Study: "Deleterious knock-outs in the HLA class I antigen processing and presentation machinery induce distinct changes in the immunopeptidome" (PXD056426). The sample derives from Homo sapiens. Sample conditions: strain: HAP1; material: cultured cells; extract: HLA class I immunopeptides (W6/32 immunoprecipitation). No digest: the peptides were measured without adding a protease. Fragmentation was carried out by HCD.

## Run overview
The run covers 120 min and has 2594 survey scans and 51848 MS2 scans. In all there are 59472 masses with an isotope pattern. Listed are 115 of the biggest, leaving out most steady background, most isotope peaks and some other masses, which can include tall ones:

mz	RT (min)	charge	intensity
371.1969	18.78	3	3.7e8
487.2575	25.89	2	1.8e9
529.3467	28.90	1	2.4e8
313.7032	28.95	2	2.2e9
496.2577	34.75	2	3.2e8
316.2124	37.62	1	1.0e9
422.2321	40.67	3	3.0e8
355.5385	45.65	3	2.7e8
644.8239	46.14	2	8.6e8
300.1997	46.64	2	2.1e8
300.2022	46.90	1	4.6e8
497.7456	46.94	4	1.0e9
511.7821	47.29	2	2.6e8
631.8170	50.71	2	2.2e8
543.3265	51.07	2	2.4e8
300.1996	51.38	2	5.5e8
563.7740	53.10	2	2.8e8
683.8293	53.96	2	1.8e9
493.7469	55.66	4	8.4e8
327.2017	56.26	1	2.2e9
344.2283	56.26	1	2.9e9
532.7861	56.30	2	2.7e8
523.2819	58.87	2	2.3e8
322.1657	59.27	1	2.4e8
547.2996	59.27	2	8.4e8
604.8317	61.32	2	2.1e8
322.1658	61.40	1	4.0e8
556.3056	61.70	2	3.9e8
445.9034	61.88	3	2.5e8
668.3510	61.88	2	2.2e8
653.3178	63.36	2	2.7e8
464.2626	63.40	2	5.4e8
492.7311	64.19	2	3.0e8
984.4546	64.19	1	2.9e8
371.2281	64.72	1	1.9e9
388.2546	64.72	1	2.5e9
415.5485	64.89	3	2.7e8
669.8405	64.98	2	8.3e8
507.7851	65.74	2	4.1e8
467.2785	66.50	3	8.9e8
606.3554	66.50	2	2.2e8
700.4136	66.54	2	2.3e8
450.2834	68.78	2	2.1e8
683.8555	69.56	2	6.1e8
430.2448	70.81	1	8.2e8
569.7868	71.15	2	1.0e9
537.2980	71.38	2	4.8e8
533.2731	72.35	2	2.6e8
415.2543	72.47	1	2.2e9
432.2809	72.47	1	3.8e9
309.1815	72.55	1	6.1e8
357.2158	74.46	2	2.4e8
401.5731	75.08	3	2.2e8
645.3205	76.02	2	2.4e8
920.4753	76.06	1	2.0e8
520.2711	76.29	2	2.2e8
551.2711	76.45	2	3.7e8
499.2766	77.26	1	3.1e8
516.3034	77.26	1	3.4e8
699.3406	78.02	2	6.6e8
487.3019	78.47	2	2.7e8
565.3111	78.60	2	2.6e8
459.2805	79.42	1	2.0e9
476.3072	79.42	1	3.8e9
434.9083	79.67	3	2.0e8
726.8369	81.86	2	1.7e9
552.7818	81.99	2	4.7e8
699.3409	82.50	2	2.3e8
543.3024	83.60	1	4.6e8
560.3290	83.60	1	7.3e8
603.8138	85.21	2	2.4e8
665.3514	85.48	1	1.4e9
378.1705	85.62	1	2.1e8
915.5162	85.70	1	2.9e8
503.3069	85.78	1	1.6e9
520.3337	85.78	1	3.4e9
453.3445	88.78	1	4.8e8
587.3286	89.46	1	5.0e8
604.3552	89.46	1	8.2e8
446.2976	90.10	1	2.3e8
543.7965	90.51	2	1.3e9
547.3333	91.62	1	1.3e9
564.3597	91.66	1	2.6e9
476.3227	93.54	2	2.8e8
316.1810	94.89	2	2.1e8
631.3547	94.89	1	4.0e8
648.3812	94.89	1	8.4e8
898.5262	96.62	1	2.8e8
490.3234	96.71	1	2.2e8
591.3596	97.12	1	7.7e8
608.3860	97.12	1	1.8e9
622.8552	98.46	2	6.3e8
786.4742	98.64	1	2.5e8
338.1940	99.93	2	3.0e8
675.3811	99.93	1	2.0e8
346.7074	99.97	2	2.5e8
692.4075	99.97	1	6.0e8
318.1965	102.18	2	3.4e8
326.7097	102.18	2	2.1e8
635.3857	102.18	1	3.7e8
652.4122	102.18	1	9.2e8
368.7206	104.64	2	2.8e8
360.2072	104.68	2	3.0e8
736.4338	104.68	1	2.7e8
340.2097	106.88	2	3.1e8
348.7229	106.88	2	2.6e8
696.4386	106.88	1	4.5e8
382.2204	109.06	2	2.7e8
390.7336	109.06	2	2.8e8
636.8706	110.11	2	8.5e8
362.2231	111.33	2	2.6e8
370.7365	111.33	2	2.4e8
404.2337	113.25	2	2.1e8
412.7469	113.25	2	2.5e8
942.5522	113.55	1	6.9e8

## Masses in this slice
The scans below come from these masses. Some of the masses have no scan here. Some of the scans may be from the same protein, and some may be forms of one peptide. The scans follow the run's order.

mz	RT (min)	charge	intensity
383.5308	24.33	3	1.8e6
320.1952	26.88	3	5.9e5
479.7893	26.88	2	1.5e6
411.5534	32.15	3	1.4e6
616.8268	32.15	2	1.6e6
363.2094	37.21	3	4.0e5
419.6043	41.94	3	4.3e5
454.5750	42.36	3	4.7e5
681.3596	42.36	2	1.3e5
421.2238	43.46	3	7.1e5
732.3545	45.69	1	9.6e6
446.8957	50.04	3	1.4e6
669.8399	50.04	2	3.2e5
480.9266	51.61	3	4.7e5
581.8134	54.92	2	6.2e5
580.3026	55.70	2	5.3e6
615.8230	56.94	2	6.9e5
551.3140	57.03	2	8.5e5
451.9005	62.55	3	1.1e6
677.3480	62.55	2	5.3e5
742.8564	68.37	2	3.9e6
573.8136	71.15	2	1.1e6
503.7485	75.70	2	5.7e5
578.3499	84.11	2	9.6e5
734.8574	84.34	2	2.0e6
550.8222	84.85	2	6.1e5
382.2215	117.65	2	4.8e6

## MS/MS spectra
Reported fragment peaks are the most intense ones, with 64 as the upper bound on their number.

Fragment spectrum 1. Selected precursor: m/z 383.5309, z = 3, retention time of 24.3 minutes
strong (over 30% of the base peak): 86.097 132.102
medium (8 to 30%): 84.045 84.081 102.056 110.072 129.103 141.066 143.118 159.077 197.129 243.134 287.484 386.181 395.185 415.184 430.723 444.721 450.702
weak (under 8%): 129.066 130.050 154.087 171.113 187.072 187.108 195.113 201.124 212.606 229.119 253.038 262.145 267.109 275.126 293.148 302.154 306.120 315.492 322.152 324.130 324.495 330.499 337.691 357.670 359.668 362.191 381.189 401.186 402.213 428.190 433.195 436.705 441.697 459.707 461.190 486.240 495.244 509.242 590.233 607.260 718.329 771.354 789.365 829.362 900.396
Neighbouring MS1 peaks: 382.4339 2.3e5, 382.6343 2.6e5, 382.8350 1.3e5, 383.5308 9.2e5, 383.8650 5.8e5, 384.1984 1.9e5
Annotation: [(132.102, "y1"), (187.072, "b2"), (324.130, "b3"), (461.190, "b4"), (590.233, "b5"), (718.329, "b6"), (359.668, "b6++"), (789.365, "b7"), (395.185, "b7++"), (444.721, "b8++"), (509.242, "b9++"), (243.134, "y2-H2O"), (306.120, "b3-H2O"), (771.354, "b7-H2O"), (386.181, "b7-H2O++"), (159.077, "a2"), (433.195, "a4"), (143.118, "int AV-CO"), (171.113, "int AV"), (201.124, "int VE-CO"), (229.119, "int VE"), (267.109, "int EH"), (275.126, "int HH"), (84.045, "Imm-E-H2O"), (84.081, "Imm-K-NH3"), (86.097, "Imm-L/I"), (102.056, "Imm-E"), (110.072, "Imm-H")]
Rank 1: GEHHEKAVEL
ID confidence: 99%

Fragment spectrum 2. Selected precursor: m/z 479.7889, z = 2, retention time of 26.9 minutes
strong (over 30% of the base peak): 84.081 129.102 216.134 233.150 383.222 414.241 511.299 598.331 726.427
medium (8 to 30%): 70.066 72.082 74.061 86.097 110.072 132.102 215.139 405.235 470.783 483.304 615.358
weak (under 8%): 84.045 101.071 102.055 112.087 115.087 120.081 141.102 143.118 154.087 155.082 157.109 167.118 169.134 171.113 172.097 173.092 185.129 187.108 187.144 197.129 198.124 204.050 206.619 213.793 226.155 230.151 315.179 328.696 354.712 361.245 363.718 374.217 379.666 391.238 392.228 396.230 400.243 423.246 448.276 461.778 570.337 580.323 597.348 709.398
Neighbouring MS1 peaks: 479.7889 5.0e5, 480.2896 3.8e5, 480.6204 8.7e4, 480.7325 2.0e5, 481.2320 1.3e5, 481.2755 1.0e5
Annotation: [(132.102, "y1"), (233.150, "y2"), (361.245, "y3"), (448.276, "y4"), (315.179, "b3"), (206.619, "b4++"), (511.299, "b5"), (598.331, "b6"), (726.427, "b7"), (363.718, "b7++"), (414.241, "b8++"), (215.139, "y2-H2O"), (580.323, "b6-H2O"), (709.398, "b7-NH3"), (354.712, "b7-H2O++"), (405.235, "b8-H2O++"), (483.304, "a5"), (570.337, "a6"), (470.783, "parent-H2O++"), (169.134, "int PV-CO"), (187.108, "int VS"), (197.129, "int PV"), (198.124, "int SK-H2O"), (216.134, "int SK"), (230.151, "int KT"), (70.066, "Imm-P"), (72.082, "Imm-V"), (74.061, "Imm-T"), (84.081, "Imm-K-NH3"), (86.097, "Imm-L/I"), (112.087, "Imm-R-NH3")]
Rank 1: RSAPVSKTL
ID confidence: 99%

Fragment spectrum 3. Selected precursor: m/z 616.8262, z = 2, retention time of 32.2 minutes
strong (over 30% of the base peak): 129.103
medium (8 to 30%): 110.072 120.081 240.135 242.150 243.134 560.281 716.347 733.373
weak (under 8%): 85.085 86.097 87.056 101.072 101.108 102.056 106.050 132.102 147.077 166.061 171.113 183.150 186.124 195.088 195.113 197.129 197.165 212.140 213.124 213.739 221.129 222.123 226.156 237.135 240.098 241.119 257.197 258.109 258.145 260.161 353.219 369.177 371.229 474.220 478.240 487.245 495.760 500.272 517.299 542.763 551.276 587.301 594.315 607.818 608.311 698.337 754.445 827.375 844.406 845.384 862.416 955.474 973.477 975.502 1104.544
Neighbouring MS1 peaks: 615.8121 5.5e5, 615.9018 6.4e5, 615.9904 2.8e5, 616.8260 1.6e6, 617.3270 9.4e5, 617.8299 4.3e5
Annotation: [(132.102, "y1"), (260.161, "y2"), (517.299, "y4"), (733.373, "y6"), (862.416, "y7"), (975.502, "y8"), (1104.544, "y9"), (258.145, "b2"), (371.229, "b3"), (500.272, "b4"), (587.301, "b5"), (716.347, "b6"), (973.477, "b8"), (487.245, "b8++"), (551.276, "b9++"), (242.150, "y2-H2O"), (243.134, "y2-NH3"), (844.406, "y7-H2O"), (845.384, "y7-NH3"), (240.135, "b2-H2O"), (241.119, "b2-NH3"), (353.219, "b3-H2O"), (698.337, "b6-H2O"), (955.474, "b8-H2O"), (478.240, "b8-H2O++"), (542.763, "b9-NH3++"), (101.108, "a1"), (607.818, "parent-H2O++"), (608.311, "parent-NH3++"), (474.220, "int ESEK"), (86.097, "Imm-L/I"), (101.072, "Imm-Q"), (102.056, "Imm-E")]
Rank 1: KELESEKEQL
ID confidence: 99%

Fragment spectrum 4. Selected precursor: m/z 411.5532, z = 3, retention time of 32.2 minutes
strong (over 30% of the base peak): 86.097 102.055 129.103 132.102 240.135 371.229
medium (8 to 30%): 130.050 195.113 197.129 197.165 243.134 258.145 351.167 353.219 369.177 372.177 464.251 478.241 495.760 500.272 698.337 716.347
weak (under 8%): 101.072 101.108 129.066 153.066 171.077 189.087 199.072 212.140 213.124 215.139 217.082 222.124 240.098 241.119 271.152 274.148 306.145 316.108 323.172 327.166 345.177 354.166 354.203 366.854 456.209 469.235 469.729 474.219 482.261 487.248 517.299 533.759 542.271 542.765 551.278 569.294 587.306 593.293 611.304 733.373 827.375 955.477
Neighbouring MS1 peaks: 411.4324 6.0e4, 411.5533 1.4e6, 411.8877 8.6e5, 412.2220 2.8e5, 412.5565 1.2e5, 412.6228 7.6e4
The same neutral mass as scan 3, in a different charge state and at about the same time. The peaks in common include scan 3's b4, b5, b6, b8++, b9++, y1, y4 and y6.
Annotation: [(132.102, "y1"), (517.299, "y4"), (733.373, "y6"), (258.145, "b2"), (371.229, "b3"), (500.272, "b4"), (587.306, "b5"), (716.347, "b6"), (487.248, "b8++"), (551.278, "b9++"), (243.134, "y2-NH3"), (372.177, "y3-NH3"), (240.135, "b2-H2O"), (241.119, "b2-NH3"), (353.219, "b3-H2O"), (354.203, "b3-NH3"), (482.261, "b4-H2O"), (569.294, "b5-H2O"), (698.337, "b6-H2O"), (955.477, "b8-H2O"), (478.241, "b8-H2O++"), (542.271, "b9-H2O++"), (542.765, "b9-NH3++"), (101.108, "a1"), (189.087, "int ES-CO"), (199.072, "int ES-H2O"), (217.082, "int ES"), (327.166, "int SEK-H2O"), (345.177, "int SEK"), (474.219, "int ESEK"), (86.097, "Imm-L/I"), (101.072, "Imm-Q"), (102.055, "Imm-E")]
Rank 1: KELESEKEQL
ID confidence: 99%

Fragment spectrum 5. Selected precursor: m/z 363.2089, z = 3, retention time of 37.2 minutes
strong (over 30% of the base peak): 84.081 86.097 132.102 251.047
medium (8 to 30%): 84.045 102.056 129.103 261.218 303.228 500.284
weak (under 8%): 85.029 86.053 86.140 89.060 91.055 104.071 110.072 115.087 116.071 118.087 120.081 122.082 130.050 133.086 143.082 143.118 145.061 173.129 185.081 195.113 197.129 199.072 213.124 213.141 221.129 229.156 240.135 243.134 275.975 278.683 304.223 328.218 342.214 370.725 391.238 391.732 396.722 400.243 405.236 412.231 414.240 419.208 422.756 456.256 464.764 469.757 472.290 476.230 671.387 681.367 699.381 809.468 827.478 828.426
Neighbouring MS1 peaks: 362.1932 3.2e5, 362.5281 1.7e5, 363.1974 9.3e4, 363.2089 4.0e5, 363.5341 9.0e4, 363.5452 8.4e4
Annotation: [(132.102, "y1"), (342.214, "b6++"), (370.725, "b7++"), (827.478, "b8"), (414.240, "b8++"), (243.134, "y2-H2O"), (240.135, "b2-H2O"), (809.468, "b8-H2O"), (405.236, "b8-H2O++"), (469.757, "b9-H2O++"), (456.256, "int EARV"), (84.045, "Imm-E-H2O"), (84.081, "Imm-K-NH3"), (86.097, "Imm-L/I"), (102.056, "Imm-E")]
Rank 1: KEARVVGSEL
ID confidence: 90%

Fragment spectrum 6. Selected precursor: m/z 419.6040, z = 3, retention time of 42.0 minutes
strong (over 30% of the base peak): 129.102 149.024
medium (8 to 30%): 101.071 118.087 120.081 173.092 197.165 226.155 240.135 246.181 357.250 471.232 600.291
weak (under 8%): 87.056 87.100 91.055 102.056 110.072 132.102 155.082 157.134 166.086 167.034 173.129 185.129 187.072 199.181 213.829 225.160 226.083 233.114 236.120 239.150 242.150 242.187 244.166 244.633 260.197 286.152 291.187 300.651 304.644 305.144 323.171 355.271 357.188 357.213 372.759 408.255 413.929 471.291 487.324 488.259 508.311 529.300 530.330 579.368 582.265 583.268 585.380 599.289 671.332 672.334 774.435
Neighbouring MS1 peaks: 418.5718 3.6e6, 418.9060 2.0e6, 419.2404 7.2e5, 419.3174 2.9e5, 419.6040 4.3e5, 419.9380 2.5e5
Annotation: [(118.087, "y1"), (246.181, "y2"), (487.324, "y4"), (244.166, "y4++"), (774.435, "y7"), (508.311, "y9++"), (242.187, "b2"), (355.271, "b3"), (357.213, "y3-NH3"), (225.160, "b2-NH3"), (291.187, "b5-NH3++"), (413.929, "parent-NH3+++"), (101.071, "Imm-Q")]
Rank 1: KILKDTALQKV
ID confidence: 90%
Likely interfering peptide: REANQAINPKL [z=3] - y1 132.102, y2 260.197, b2 286.152, b3 357.188, y3 357.250, b4 471.232, y4 471.291, b5 599.289

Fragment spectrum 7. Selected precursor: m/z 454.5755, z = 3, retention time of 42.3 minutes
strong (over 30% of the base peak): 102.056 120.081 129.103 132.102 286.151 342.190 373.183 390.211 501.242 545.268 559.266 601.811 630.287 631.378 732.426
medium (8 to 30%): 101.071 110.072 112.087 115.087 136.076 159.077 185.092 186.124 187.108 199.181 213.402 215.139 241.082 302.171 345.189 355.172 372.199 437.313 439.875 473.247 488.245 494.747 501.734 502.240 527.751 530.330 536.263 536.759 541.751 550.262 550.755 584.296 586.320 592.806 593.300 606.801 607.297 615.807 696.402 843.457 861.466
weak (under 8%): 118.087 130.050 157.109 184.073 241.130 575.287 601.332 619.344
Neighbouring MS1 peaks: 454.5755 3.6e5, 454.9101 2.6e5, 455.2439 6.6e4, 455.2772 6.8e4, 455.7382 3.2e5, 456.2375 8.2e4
Annotation: [(132.102, "y1"), (530.330, "y4"), (631.378, "y5"), (732.426, "y6"), (861.466, "y7"), (286.151, "b2"), (373.183, "b3"), (501.242, "b4"), (630.287, "b5"), (494.747, "b8++"), (559.266, "b9++"), (615.807, "b10++"), (843.457, "y7-H2O"), (355.172, "b3-H2O"), (550.262, "b9-H2O++"), (550.755, "b9-NH3++"), (606.801, "b10-H2O++"), (607.297, "b10-NH3++"), (345.189, "a3"), (473.247, "a4"), (488.245, "int ETTR"), (101.071, "Imm-Q"), (102.056, "Imm-E"), (112.087, "Imm-R-NH3")]
Rank 1: RESQETTRELL
ID confidence: 99%

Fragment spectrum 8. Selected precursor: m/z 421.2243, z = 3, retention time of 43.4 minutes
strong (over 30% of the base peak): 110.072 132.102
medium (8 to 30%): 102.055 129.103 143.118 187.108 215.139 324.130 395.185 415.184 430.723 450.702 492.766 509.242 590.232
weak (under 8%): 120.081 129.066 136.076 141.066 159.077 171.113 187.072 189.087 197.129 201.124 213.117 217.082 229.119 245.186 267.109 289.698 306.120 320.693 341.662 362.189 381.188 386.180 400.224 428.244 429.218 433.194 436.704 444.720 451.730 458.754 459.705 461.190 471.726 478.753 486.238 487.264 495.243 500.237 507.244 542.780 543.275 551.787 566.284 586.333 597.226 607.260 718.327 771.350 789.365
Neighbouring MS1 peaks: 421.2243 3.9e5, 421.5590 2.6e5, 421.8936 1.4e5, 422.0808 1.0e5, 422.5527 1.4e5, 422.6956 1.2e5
Against scan 1, the neutral mass is about 113.08 Da heavier. Recurring here: scan 1's b4, b5, b6, b7, b7++, b8++, b9++ and y1.
Annotation: [(132.102, "y1"), (245.186, "y2"), (187.072, "b2"), (324.130, "b3"), (461.190, "b4"), (590.232, "b5"), (718.327, "b6"), (789.365, "b7"), (395.185, "b7++"), (444.720, "b8++"), (509.242, "b9++"), (306.120, "b3-H2O"), (771.350, "b7-H2O"), (386.180, "b7-H2O++"), (500.237, "b9-H2O++"), (159.077, "a2"), (433.194, "a4"), (143.118, "int AV-CO"), (171.113, "int AV"), (201.124, "int VE-CO"), (229.119, "int VE"), (267.109, "int EH"), (102.055, "Imm-E"), (110.072, "Imm-H")]
Rank 1: GEHHEKAVELL
ID confidence: 99%

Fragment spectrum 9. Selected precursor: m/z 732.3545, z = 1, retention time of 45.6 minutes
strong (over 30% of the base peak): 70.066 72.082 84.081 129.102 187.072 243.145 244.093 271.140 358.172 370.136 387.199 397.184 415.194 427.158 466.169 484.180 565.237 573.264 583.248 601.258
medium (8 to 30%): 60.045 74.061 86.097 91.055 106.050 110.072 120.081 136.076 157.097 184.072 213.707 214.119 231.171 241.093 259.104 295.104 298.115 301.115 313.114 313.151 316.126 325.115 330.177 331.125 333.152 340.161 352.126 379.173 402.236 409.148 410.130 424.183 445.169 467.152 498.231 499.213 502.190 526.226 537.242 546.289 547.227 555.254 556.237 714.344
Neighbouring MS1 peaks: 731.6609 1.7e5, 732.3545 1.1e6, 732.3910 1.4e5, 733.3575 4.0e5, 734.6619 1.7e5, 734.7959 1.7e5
Annotation: [(231.171, "y2"), (402.236, "y5"), (546.289, "y7"), (187.072, "b2"), (244.093, "b3"), (331.125, "b4"), (445.169, "b6"), (502.190, "b7"), (601.258, "b8"), (313.114, "b4-H2O"), (370.136, "b5-H2O"), (427.158, "b6-H2O"), (484.180, "b7-H2O"), (583.248, "b8-H2O"), (573.264, "a8"), (714.344, "parent-H2O"), (214.119, "int GGV"), (259.104, "int GSGG"), (271.140, "int GGGV"), (60.045, "Imm-S"), (72.082, "Imm-V"), (86.097, "Imm-L/I")]
Rank 1: GEGSGGGVL
ID confidence: 99%

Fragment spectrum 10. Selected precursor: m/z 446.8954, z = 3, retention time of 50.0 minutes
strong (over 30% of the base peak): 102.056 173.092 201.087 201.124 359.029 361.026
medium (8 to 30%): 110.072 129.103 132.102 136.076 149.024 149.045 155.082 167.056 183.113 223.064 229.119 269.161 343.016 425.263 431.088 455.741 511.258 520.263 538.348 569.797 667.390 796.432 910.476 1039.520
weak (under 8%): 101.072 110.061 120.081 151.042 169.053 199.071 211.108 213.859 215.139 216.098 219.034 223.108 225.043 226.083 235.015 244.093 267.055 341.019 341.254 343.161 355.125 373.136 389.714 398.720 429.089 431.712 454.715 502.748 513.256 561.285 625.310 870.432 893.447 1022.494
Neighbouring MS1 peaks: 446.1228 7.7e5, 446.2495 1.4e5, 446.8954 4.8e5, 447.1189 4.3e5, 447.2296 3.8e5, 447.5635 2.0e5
Annotation: [(132.102, "y1"), (269.161, "y2"), (425.263, "y3"), (538.348, "y4"), (667.390, "y5"), (796.432, "y6"), (398.720, "y6++"), (910.476, "y7"), (455.741, "y7++"), (1039.520, "y8"), (520.263, "y8++"), (569.797, "y9++"), (201.087, "b2"), (389.714, "y6-H2O++"), (893.447, "y7-NH3"), (1022.494, "y8-NH3"), (511.258, "y8-H2O++"), (561.285, "y9-NH3++"), (625.310, "y10-H2O++"), (173.092, "a2"), (201.124, "int EV-CO"), (211.108, "int EV-H2O"), (216.098, "int EN-CO"), (226.083, "int EN-H2O"), (229.119, "int EV"), (244.093, "int EN"), (343.161, "int VEN"), (355.125, "int ENE-H2O"), (373.136, "int ENE"), (102.056, "Imm-E"), (110.072, "Imm-H")]
Rank 1: AEVENEELRHL
ID confidence: 99%

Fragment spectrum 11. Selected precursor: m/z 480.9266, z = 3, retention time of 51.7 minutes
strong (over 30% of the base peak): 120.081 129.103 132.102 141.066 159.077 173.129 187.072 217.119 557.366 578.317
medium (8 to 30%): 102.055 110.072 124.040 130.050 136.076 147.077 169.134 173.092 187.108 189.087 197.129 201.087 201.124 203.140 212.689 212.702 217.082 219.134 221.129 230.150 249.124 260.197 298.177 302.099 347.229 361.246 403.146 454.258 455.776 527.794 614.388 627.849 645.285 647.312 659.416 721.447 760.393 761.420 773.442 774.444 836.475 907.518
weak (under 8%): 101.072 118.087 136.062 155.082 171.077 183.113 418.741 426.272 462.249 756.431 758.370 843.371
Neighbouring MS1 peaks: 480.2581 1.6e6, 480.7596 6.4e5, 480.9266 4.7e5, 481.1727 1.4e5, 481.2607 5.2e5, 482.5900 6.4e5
Annotation: [(132.102, "y1"), (260.197, "y2"), (721.447, "y6"), (836.475, "y7"), (418.741, "y7++"), (907.518, "y8"), (454.258, "y8++"), (527.794, "y9++"), (578.317, "y10++"), (627.849, "y11++"), (187.072, "b2"), (159.077, "a2"), (102.055, "Imm-E"), (110.072, "Imm-H"), (120.081, "Imm-F")]
Rank 1: GEVTFADAHRPKL
ID confidence: 99%
Likely interfering peptide: GEDTPVTKL [z=2] - b3 302.099, y3 361.246, b4 403.146, y5 557.366, y7 773.442

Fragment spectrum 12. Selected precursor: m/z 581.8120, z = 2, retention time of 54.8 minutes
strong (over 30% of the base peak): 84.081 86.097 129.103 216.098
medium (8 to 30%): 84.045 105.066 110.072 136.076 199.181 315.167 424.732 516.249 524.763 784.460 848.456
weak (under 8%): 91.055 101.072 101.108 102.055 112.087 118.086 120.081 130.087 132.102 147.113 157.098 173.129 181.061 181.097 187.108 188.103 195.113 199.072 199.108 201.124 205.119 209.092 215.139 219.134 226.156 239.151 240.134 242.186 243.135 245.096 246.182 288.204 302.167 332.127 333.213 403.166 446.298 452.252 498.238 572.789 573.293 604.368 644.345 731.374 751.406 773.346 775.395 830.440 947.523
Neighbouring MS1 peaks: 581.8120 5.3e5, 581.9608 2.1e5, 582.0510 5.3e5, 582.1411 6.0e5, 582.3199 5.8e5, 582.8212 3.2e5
Annotation: [(118.086, "y1"), (205.119, "y2"), (333.213, "y3"), (446.298, "y4"), (604.368, "y6"), (751.406, "y7"), (848.456, "y8"), (424.732, "y8++"), (947.523, "y9"), (216.098, "b2"), (315.167, "b3"), (187.108, "y2-H2O"), (784.460, "y8-CH4SO"), (830.440, "y8-H2O"), (199.072, "b2-NH3"), (188.103, "a2"), (573.293, "parent-NH3++"), (242.186, "int LK"), (245.096, "int PM(ox)"), (332.127, "int PM(ox)S"), (403.166, "int PM(ox)SA"), (516.249, "int PM(ox)SAL"), (644.345, "int PM(ox)SALK"), (84.045, "Imm-Q-NH3"), (84.081, "Imm-K-NH3"), (86.097, "Imm-L/I"), (101.072, "Imm-Q"), (101.108, "Imm-K")]
Rank 1: SQVPM(ox)SALKSV
ID confidence: 99%

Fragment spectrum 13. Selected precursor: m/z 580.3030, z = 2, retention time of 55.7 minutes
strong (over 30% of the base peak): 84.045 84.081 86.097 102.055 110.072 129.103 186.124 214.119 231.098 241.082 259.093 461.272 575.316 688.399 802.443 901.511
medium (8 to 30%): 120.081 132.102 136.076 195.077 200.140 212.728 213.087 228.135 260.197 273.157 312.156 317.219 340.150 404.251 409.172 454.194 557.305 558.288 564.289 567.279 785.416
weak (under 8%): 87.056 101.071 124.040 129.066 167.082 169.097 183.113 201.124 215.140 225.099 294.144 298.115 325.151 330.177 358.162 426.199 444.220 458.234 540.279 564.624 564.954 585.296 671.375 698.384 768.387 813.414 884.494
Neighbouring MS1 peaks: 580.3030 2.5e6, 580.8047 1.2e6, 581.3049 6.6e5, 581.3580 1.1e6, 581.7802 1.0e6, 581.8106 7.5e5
Annotation: [(132.102, "y1"), (260.197, "y2"), (317.219, "y3"), (404.251, "y4"), (461.272, "y5"), (575.316, "y6"), (688.399, "y7"), (802.443, "y8"), (901.511, "y9"), (259.093, "b2"), (358.162, "b3"), (557.305, "y6-H2O"), (558.288, "y6-NH3"), (671.375, "y7-NH3"), (785.416, "y8-NH3"), (241.082, "b2-H2O"), (340.150, "b3-H2O"), (454.194, "b4-H2O"), (567.279, "b5-H2O"), (102.055, "a1"), (231.098, "a2"), (186.124, "int GK"), (200.140, "int NL-CO"), (214.119, "int VN"), (228.135, "int NL"), (273.157, "int SGK"), (330.177, "int GSGK"), (84.045, "Imm-E-H2O"), (84.081, "Imm-K-NH3"), (86.097, "Imm-L/I"), (87.056, "Imm-N")]
Rank 1: EEVNLNGSGKL
ID confidence: 99%

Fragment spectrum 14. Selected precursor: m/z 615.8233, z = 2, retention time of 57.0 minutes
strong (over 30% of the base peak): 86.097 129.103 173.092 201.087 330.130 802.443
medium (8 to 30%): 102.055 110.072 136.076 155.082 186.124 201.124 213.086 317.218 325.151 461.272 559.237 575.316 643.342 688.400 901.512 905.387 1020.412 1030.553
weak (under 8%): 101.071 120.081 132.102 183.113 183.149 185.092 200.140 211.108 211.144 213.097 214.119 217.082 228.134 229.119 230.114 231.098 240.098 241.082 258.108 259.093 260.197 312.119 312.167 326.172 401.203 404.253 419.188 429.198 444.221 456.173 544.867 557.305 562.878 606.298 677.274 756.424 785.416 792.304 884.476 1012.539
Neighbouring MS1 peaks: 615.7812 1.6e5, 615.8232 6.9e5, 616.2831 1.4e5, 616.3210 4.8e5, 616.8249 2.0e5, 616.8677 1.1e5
Against scan 13, the neutral mass is about 71.04 Da heavier. Recurring here: scan 13's y2, y3, y4, y5, y6, y7, y8 and y9. Moved by the same mass: scan 13's b2 to 330.130 (b3 here), b3 to 429.198 (b4 here).
Annotation: [(132.102, "y1"), (260.197, "y2"), (317.218, "y3"), (404.253, "y4"), (461.272, "y5"), (575.316, "y6"), (688.400, "y7"), (802.443, "y8"), (901.512, "y9"), (1030.553, "y10"), (201.087, "b2"), (330.130, "b3"), (429.198, "b4"), (557.305, "y6-H2O"), (785.416, "y8-NH3"), (884.476, "y9-NH3"), (1012.539, "y10-H2O"), (312.119, "b3-H2O"), (173.092, "a2"), (401.203, "a4"), (186.124, "int GK"), (200.140, "int NL-CO"), (201.124, "int EV-CO"), (211.108, "int EV-H2O"), (214.119, "int VN"), (228.134, "int NL"), (229.119, "int EV"), (231.098, "int EE-CO"), (241.082, "int EE-H2O"), (259.093, "int EE"), (86.097, "Imm-L/I"), (102.055, "Imm-E")]
Rank 1: AEEVNLNGSGKL
ID confidence: 99%

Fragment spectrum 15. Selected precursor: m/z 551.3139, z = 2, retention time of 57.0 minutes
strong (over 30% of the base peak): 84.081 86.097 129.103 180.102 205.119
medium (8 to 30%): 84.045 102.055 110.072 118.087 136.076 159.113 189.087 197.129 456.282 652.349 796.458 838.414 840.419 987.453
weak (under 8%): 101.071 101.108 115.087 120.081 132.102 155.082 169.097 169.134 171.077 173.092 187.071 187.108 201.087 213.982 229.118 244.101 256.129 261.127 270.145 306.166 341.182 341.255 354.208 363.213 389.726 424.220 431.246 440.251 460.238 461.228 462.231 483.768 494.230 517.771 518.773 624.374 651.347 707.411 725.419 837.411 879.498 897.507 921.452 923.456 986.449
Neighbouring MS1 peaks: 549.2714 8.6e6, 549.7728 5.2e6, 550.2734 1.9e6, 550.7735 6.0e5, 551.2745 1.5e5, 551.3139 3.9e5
Annotation: [(118.087, "y1"), (205.119, "y2"), (306.166, "y3"), (341.255, "b3"), (456.282, "b4"), (624.374, "b6"), (725.419, "b7"), (363.213, "b7++"), (796.458, "b8"), (897.507, "b9"), (187.108, "y2-H2O"), (460.238, "y5-H2O"), (707.411, "b7-H2O"), (354.208, "b7-H2O++"), (389.726, "b8-H2O++"), (879.498, "b9-H2O"), (440.251, "b9-H2O++"), (483.768, "b10-H2O++"), (101.108, "a1"), (270.145, "int PAT"), (341.182, "int PATA"), (84.081, "Imm-K-NH3"), (86.097, "Imm-L/I")]
Rank 1: KVIDPATATSV
ID confidence: 99%

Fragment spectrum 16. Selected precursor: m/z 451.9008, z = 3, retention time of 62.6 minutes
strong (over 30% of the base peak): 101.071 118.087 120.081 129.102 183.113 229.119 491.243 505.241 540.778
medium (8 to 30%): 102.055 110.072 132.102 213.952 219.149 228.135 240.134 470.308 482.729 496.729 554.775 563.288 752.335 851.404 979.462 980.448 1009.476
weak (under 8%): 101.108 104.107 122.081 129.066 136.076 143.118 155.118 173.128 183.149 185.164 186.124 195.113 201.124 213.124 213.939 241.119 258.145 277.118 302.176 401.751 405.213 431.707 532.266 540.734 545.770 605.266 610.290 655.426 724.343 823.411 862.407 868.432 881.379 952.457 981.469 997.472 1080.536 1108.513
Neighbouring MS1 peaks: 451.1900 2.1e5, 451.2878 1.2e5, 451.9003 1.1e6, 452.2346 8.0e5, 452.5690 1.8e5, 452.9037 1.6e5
Annotation: [(118.087, "y1"), (258.145, "b2"), (405.213, "b3"), (862.407, "b7"), (431.707, "b7++"), (1009.476, "b8"), (505.241, "b8++"), (554.775, "b9++"), (228.135, "y2-H2O"), (229.119, "y2-NH3"), (240.134, "b2-H2O"), (241.119, "b2-NH3"), (496.729, "b8-NH3++"), (545.770, "b9-H2O++"), (610.290, "b10-NH3++"), (101.108, "a1"), (101.071, "Imm-Q"), (102.055, "Imm-E"), (120.081, "Imm-F")]
Rank 1: KEFEDRGFVQV
ID confidence: 99%

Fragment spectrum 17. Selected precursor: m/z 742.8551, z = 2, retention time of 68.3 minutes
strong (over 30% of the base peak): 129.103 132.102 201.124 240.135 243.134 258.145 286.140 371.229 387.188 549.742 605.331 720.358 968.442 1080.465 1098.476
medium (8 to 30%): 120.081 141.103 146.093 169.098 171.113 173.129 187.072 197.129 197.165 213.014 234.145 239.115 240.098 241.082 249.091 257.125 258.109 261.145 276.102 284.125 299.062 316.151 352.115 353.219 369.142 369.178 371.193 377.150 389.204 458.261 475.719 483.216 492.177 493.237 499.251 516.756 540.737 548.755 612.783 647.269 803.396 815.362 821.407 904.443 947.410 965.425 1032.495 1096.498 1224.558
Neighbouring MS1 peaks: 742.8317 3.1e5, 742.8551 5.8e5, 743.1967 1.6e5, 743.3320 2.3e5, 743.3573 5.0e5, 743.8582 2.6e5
Annotation: [(132.102, "y1"), (261.145, "y2"), (389.204, "y3"), (258.145, "b2"), (371.229, "b3"), (458.261, "b4"), (605.331, "b5"), (720.358, "b6"), (821.407, "b7"), (968.442, "b8"), (1096.498, "b9"), (548.755, "b9++"), (1224.558, "b10"), (612.783, "b10++"), (243.134, "y2-H2O"), (371.193, "y3-H2O"), (499.251, "y4-H2O"), (647.269, "y5-NH3"), (240.135, "b2-H2O"), (353.219, "b3-H2O"), (803.396, "b7-H2O"), (904.443, "b8-CH4SO"), (475.719, "b8-H2O++"), (1032.495, "b9-CH4SO"), (173.129, "int IS-CO"), (201.124, "int IS"), (240.098, "int QE-H2O"), (249.091, "int TM(ox)"), (257.125, "int QQ"), (258.109, "int QE"), (276.102, "int M(ox)Q"), (377.150, "int TM(ox)Q"), (492.177, "int DTM(ox)Q"), (120.081, "Imm-F")]
Rank 1: KEISFDTM(ox)QQEL
ID confidence: 99%

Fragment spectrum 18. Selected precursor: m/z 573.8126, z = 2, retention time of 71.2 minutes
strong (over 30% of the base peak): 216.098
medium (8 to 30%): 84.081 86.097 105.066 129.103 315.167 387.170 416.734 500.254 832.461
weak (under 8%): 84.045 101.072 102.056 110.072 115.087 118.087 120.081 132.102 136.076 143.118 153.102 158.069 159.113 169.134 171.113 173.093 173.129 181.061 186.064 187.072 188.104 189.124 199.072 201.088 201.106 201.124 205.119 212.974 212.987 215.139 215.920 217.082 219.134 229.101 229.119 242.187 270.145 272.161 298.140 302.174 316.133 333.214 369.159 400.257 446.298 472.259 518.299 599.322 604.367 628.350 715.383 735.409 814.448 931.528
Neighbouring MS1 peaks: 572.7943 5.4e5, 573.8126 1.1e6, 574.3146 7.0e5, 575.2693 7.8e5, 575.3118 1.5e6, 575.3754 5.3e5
Relative to scan 12, this peptide measures about 16.00 Da lighter. The peaks in common include that scan's b2, b3, y1, y2, y3, y4 and y6. Shifted by that mass, divided by the ion's charge: scan 12's y7 to 735.409, y8 to 832.461, y8++ to 416.734, y9 to 931.528.
Annotation: [(118.087, "y1"), (205.119, "y2"), (333.214, "y3"), (446.298, "y4"), (604.367, "y6"), (735.409, "y7"), (832.461, "y8"), (416.734, "y8++"), (931.528, "y9"), (216.098, "b2"), (315.167, "b3"), (814.448, "y8-H2O"), (199.072, "b2-NH3"), (298.140, "b3-NH3"), (188.104, "a2"), (201.106, "int PM-CO"), (229.101, "int PM"), (242.187, "int LK"), (272.161, "int SAL"), (316.133, "int PMS"), (387.170, "int PMSA"), (400.257, "int SALK"), (500.254, "int PMSAL"), (628.350, "int PMSALK"), (84.045, "Imm-Q-NH3"), (84.081, "Imm-K-NH3"), (86.097, "Imm-L/I"), (101.072, "Imm-Q")]
Rank 1: SQVPMSALKSV
ID confidence: 90%

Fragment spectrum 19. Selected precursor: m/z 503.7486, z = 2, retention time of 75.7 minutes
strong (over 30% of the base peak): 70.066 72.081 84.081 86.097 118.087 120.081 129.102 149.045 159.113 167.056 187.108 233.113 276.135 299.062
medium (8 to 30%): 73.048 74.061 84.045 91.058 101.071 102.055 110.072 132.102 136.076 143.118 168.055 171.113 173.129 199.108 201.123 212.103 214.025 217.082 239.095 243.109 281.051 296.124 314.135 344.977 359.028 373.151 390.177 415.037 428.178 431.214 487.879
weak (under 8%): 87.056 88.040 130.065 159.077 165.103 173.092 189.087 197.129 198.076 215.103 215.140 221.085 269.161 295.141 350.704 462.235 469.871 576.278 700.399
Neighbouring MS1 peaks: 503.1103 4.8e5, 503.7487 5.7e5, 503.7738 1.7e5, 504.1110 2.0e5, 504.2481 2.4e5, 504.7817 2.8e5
Annotation: [(118.087, "y1"), (233.113, "y2"), (431.214, "y4"), (187.108, "b2"), (462.235, "b4"), (576.278, "b5"), (215.103, "y2-H2O"), (159.113, "a2"), (296.124, "int PTD-H2O"), (314.135, "int PTD"), (390.177, "int FQN"), (428.178, "int NPTD"), (70.066, "Imm-P"), (72.081, "Imm-V"), (74.061, "Imm-T"), (84.045, "Imm-Q-NH3"), (87.056, "Imm-N"), (88.040, "Imm-D"), (101.071, "Imm-Q"), (120.081, "Imm-F")]
Rank 1: SVFQNPTDV
ID confidence: 99%

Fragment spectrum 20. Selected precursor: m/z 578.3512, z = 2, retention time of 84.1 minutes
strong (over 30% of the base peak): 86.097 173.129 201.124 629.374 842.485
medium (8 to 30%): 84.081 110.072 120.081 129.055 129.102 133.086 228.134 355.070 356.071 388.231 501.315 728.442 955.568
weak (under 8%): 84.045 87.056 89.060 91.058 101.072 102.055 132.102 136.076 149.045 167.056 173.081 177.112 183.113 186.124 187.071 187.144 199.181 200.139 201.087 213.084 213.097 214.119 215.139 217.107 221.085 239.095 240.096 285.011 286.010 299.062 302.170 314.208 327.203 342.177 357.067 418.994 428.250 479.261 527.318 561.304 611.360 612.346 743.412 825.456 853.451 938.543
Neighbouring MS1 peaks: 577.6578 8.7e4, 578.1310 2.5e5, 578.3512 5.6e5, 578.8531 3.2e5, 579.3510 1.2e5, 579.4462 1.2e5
Annotation: [(388.231, "y3"), (501.315, "y4"), (629.374, "y5"), (728.442, "y6"), (842.485, "y7"), (955.568, "y8"), (201.124, "b2"), (314.208, "b3"), (428.250, "b4"), (527.318, "b5"), (214.119, "y2-H2O"), (612.346, "y5-NH3"), (825.456, "y7-NH3"), (938.543, "y8-NH3"), (183.113, "b2-H2O"), (173.129, "a2"), (200.139, "int IN-CO"), (228.134, "int IN"), (327.203, "int INV"), (342.177, "int NVQ"), (84.045, "Imm-Q-NH3"), (86.097, "Imm-L/I"), (87.056, "Imm-N"), (101.072, "Imm-Q")]
Rank 1: SLINVQIRNV
ID confidence: 99%

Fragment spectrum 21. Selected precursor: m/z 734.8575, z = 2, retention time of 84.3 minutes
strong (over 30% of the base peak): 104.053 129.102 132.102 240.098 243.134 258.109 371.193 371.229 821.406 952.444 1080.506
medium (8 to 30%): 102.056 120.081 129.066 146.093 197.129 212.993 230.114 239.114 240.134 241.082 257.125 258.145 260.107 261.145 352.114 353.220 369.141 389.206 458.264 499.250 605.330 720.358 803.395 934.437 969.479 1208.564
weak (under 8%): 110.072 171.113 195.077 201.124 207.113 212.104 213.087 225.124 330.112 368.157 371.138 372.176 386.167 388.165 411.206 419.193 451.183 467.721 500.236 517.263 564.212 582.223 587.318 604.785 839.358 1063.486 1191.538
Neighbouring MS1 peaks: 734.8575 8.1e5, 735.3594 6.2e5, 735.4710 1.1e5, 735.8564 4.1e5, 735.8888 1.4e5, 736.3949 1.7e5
Relative to scan 17, this peptide measures about 16.00 Da lighter. Recurring here: that scan's b3, b4, b5, b6, b7, y1, y2 and y3. Shifted by that mass, divided by the ion's charge: that scan's b8 to 952.444, b9 to 1080.506, b10 to 1208.564, b10++ to 604.785.
Annotation: [(132.102, "y1"), (261.145, "y2"), (389.206, "y3"), (517.263, "y4"), (258.145, "b2"), (371.229, "b3"), (458.264, "b4"), (605.330, "b5"), (720.358, "b6"), (821.406, "b7"), (411.206, "b7++"), (952.444, "b8"), (1080.506, "b9"), (1208.564, "b10"), (604.785, "b10++"), (243.134, "y2-H2O"), (371.193, "y3-H2O"), (372.176, "y3-NH3"), (499.250, "y4-H2O"), (500.236, "y4-NH3"), (240.134, "b2-H2O"), (353.220, "b3-H2O"), (587.318, "b5-H2O"), (803.395, "b7-H2O"), (934.437, "b8-H2O"), (467.721, "b8-H2O++"), (1063.486, "b9-NH3"), (1191.538, "b10-NH3"), (201.124, "int IS"), (230.114, "int QE-CO"), (240.098, "int QE-H2O"), (257.125, "int QQ"), (258.109, "int QE"), (260.107, "int MQ"), (368.157, "int QQE-H2O"), (386.167, "int QQE"), (388.165, "int MQQ"), (451.183, "int SFDT"), (102.056, "Imm-E"), (104.053, "Imm-M"), (120.081, "Imm-F")]
Rank 1: KEISFDTMQQEL
ID confidence: 99%

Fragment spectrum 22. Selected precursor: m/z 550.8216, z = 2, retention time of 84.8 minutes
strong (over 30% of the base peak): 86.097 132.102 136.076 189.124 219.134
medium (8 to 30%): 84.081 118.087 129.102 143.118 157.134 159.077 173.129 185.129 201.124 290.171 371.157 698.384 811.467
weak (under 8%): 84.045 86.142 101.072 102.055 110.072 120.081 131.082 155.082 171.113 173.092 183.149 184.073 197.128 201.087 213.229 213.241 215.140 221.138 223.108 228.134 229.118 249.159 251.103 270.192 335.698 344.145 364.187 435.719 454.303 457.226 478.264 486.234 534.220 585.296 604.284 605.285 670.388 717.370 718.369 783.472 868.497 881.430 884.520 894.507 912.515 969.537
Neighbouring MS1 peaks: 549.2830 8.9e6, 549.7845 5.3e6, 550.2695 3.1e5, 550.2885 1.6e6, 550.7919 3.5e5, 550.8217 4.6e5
Annotation: [(132.102, "y1"), (189.124, "y2"), (290.171, "y3"), (201.087, "b2"), (486.234, "b4"), (585.296, "b5"), (698.384, "b6"), (811.467, "b7"), (912.515, "b8"), (969.537, "b9"), (171.113, "y2-H2O"), (894.507, "b8-H2O"), (173.092, "a2"), (670.388, "a6"), (783.472, "a7"), (884.520, "a8"), (84.045, "Imm-E-H2O"), (86.097, "Imm-L/I"), (102.055, "Imm-E")]
Rank 1: AEERVLLTGL
ID confidence: 98%

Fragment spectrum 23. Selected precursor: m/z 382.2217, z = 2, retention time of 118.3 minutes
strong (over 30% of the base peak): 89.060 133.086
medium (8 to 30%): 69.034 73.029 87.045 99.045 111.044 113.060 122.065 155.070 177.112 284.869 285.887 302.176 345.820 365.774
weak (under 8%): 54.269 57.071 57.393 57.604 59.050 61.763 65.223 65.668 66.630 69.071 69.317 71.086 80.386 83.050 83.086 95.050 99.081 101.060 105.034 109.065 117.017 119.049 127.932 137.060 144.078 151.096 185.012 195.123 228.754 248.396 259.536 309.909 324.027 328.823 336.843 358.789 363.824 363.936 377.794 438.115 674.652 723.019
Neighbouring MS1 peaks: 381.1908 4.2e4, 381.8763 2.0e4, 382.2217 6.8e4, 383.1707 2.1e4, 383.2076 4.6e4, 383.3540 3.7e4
Annotation: none made
Rank 1: unidentified

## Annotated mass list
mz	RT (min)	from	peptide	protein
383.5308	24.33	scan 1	GEHHEKAVEL	LIN7A (or a close relative)
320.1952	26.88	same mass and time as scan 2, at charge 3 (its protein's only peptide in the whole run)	RSAPVSKTL	C2CD2 (rests on one peptide)
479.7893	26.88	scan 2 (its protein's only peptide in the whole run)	RSAPVSKTL	C2CD2 (rests on one peptide)
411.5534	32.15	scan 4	KELESEKEQL	CCDC88A
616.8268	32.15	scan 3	KELESEKEQL	CCDC88A
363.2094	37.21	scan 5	KEARVVGSEL	NISCH
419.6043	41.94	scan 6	KILKDTALQKV	WDR59
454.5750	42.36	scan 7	RESQETTRELL	CCDC88A
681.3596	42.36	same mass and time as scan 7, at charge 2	RESQETTRELL	CCDC88A
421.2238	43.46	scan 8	GEHHEKAVELL	LIN7A (or a close relative)
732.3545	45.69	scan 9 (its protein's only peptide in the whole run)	GEGSGGGVL	ZNF398 (rests on one peptide)
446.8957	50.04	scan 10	AEVENEELRHL	NISCH
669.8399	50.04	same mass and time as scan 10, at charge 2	AEVENEELRHL	NISCH
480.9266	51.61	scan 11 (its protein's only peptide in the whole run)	GEVTFADAHRPKL	SRSF5 (rests on one peptide)
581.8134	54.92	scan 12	SQVPM(ox)SALKSV	NUFIP2
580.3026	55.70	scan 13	EEVNLNGSGKL	CCT4
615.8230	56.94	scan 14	AEEVNLNGSGKL	CCT4
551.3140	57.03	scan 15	KVIDPATATSV	CCT4
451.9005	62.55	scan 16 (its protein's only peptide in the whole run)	KEFEDRGFVQV	RARS1 (rests on one peptide)
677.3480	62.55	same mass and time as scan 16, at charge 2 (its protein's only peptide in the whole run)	KEFEDRGFVQV	RARS1 (rests on one peptide)
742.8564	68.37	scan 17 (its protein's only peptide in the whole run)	KEISFDTM(ox)QQEL	EIF3M (rests on one peptide)
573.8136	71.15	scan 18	SQVPMSALKSV	NUFIP2
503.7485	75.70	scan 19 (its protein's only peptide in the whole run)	SVFQNPTDV	BRAF (rests on one peptide)
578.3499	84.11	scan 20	SLINVQIRNV	WDR59
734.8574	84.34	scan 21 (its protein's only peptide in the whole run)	KEISFDTMQQEL	EIF3M (rests on one peptide)
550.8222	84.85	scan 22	AEERVLLTGL	YPEL2 (or a close relative)
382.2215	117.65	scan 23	not assigned	-

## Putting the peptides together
- Scans 1 and 8: 2 peptides of Protein lin-7 homolog A (LIN7A, O14910). These scans cover residues 165-175 of its 233 residues. Each could also come from a close relative.
- Scans 3, 4 and 7: 2 peptides of Girdin (CCDC88A, Q3V6T2). These scans cover residues 728-737 and 1032-1042 of its 1871 residues.
- Scans 5 and 10: 2 peptides of Nischarin (NISCH, Q9Y2I1). These scans cover residues 17-26 and 1151-1161 of its 1504 residues.
- Scans 6 and 20: 2 peptides of GATOR2 complex protein WDR59 (WDR59, Q6PJI9). These scans cover residues 396-405 and 463-473 of its 974 residues.
- Scans 13, 14 and 15: 3 peptides of T-complex protein 1 subunit delta (CCT4, P50991). These scans cover residues 193-203 and 362-373 of its 539 residues.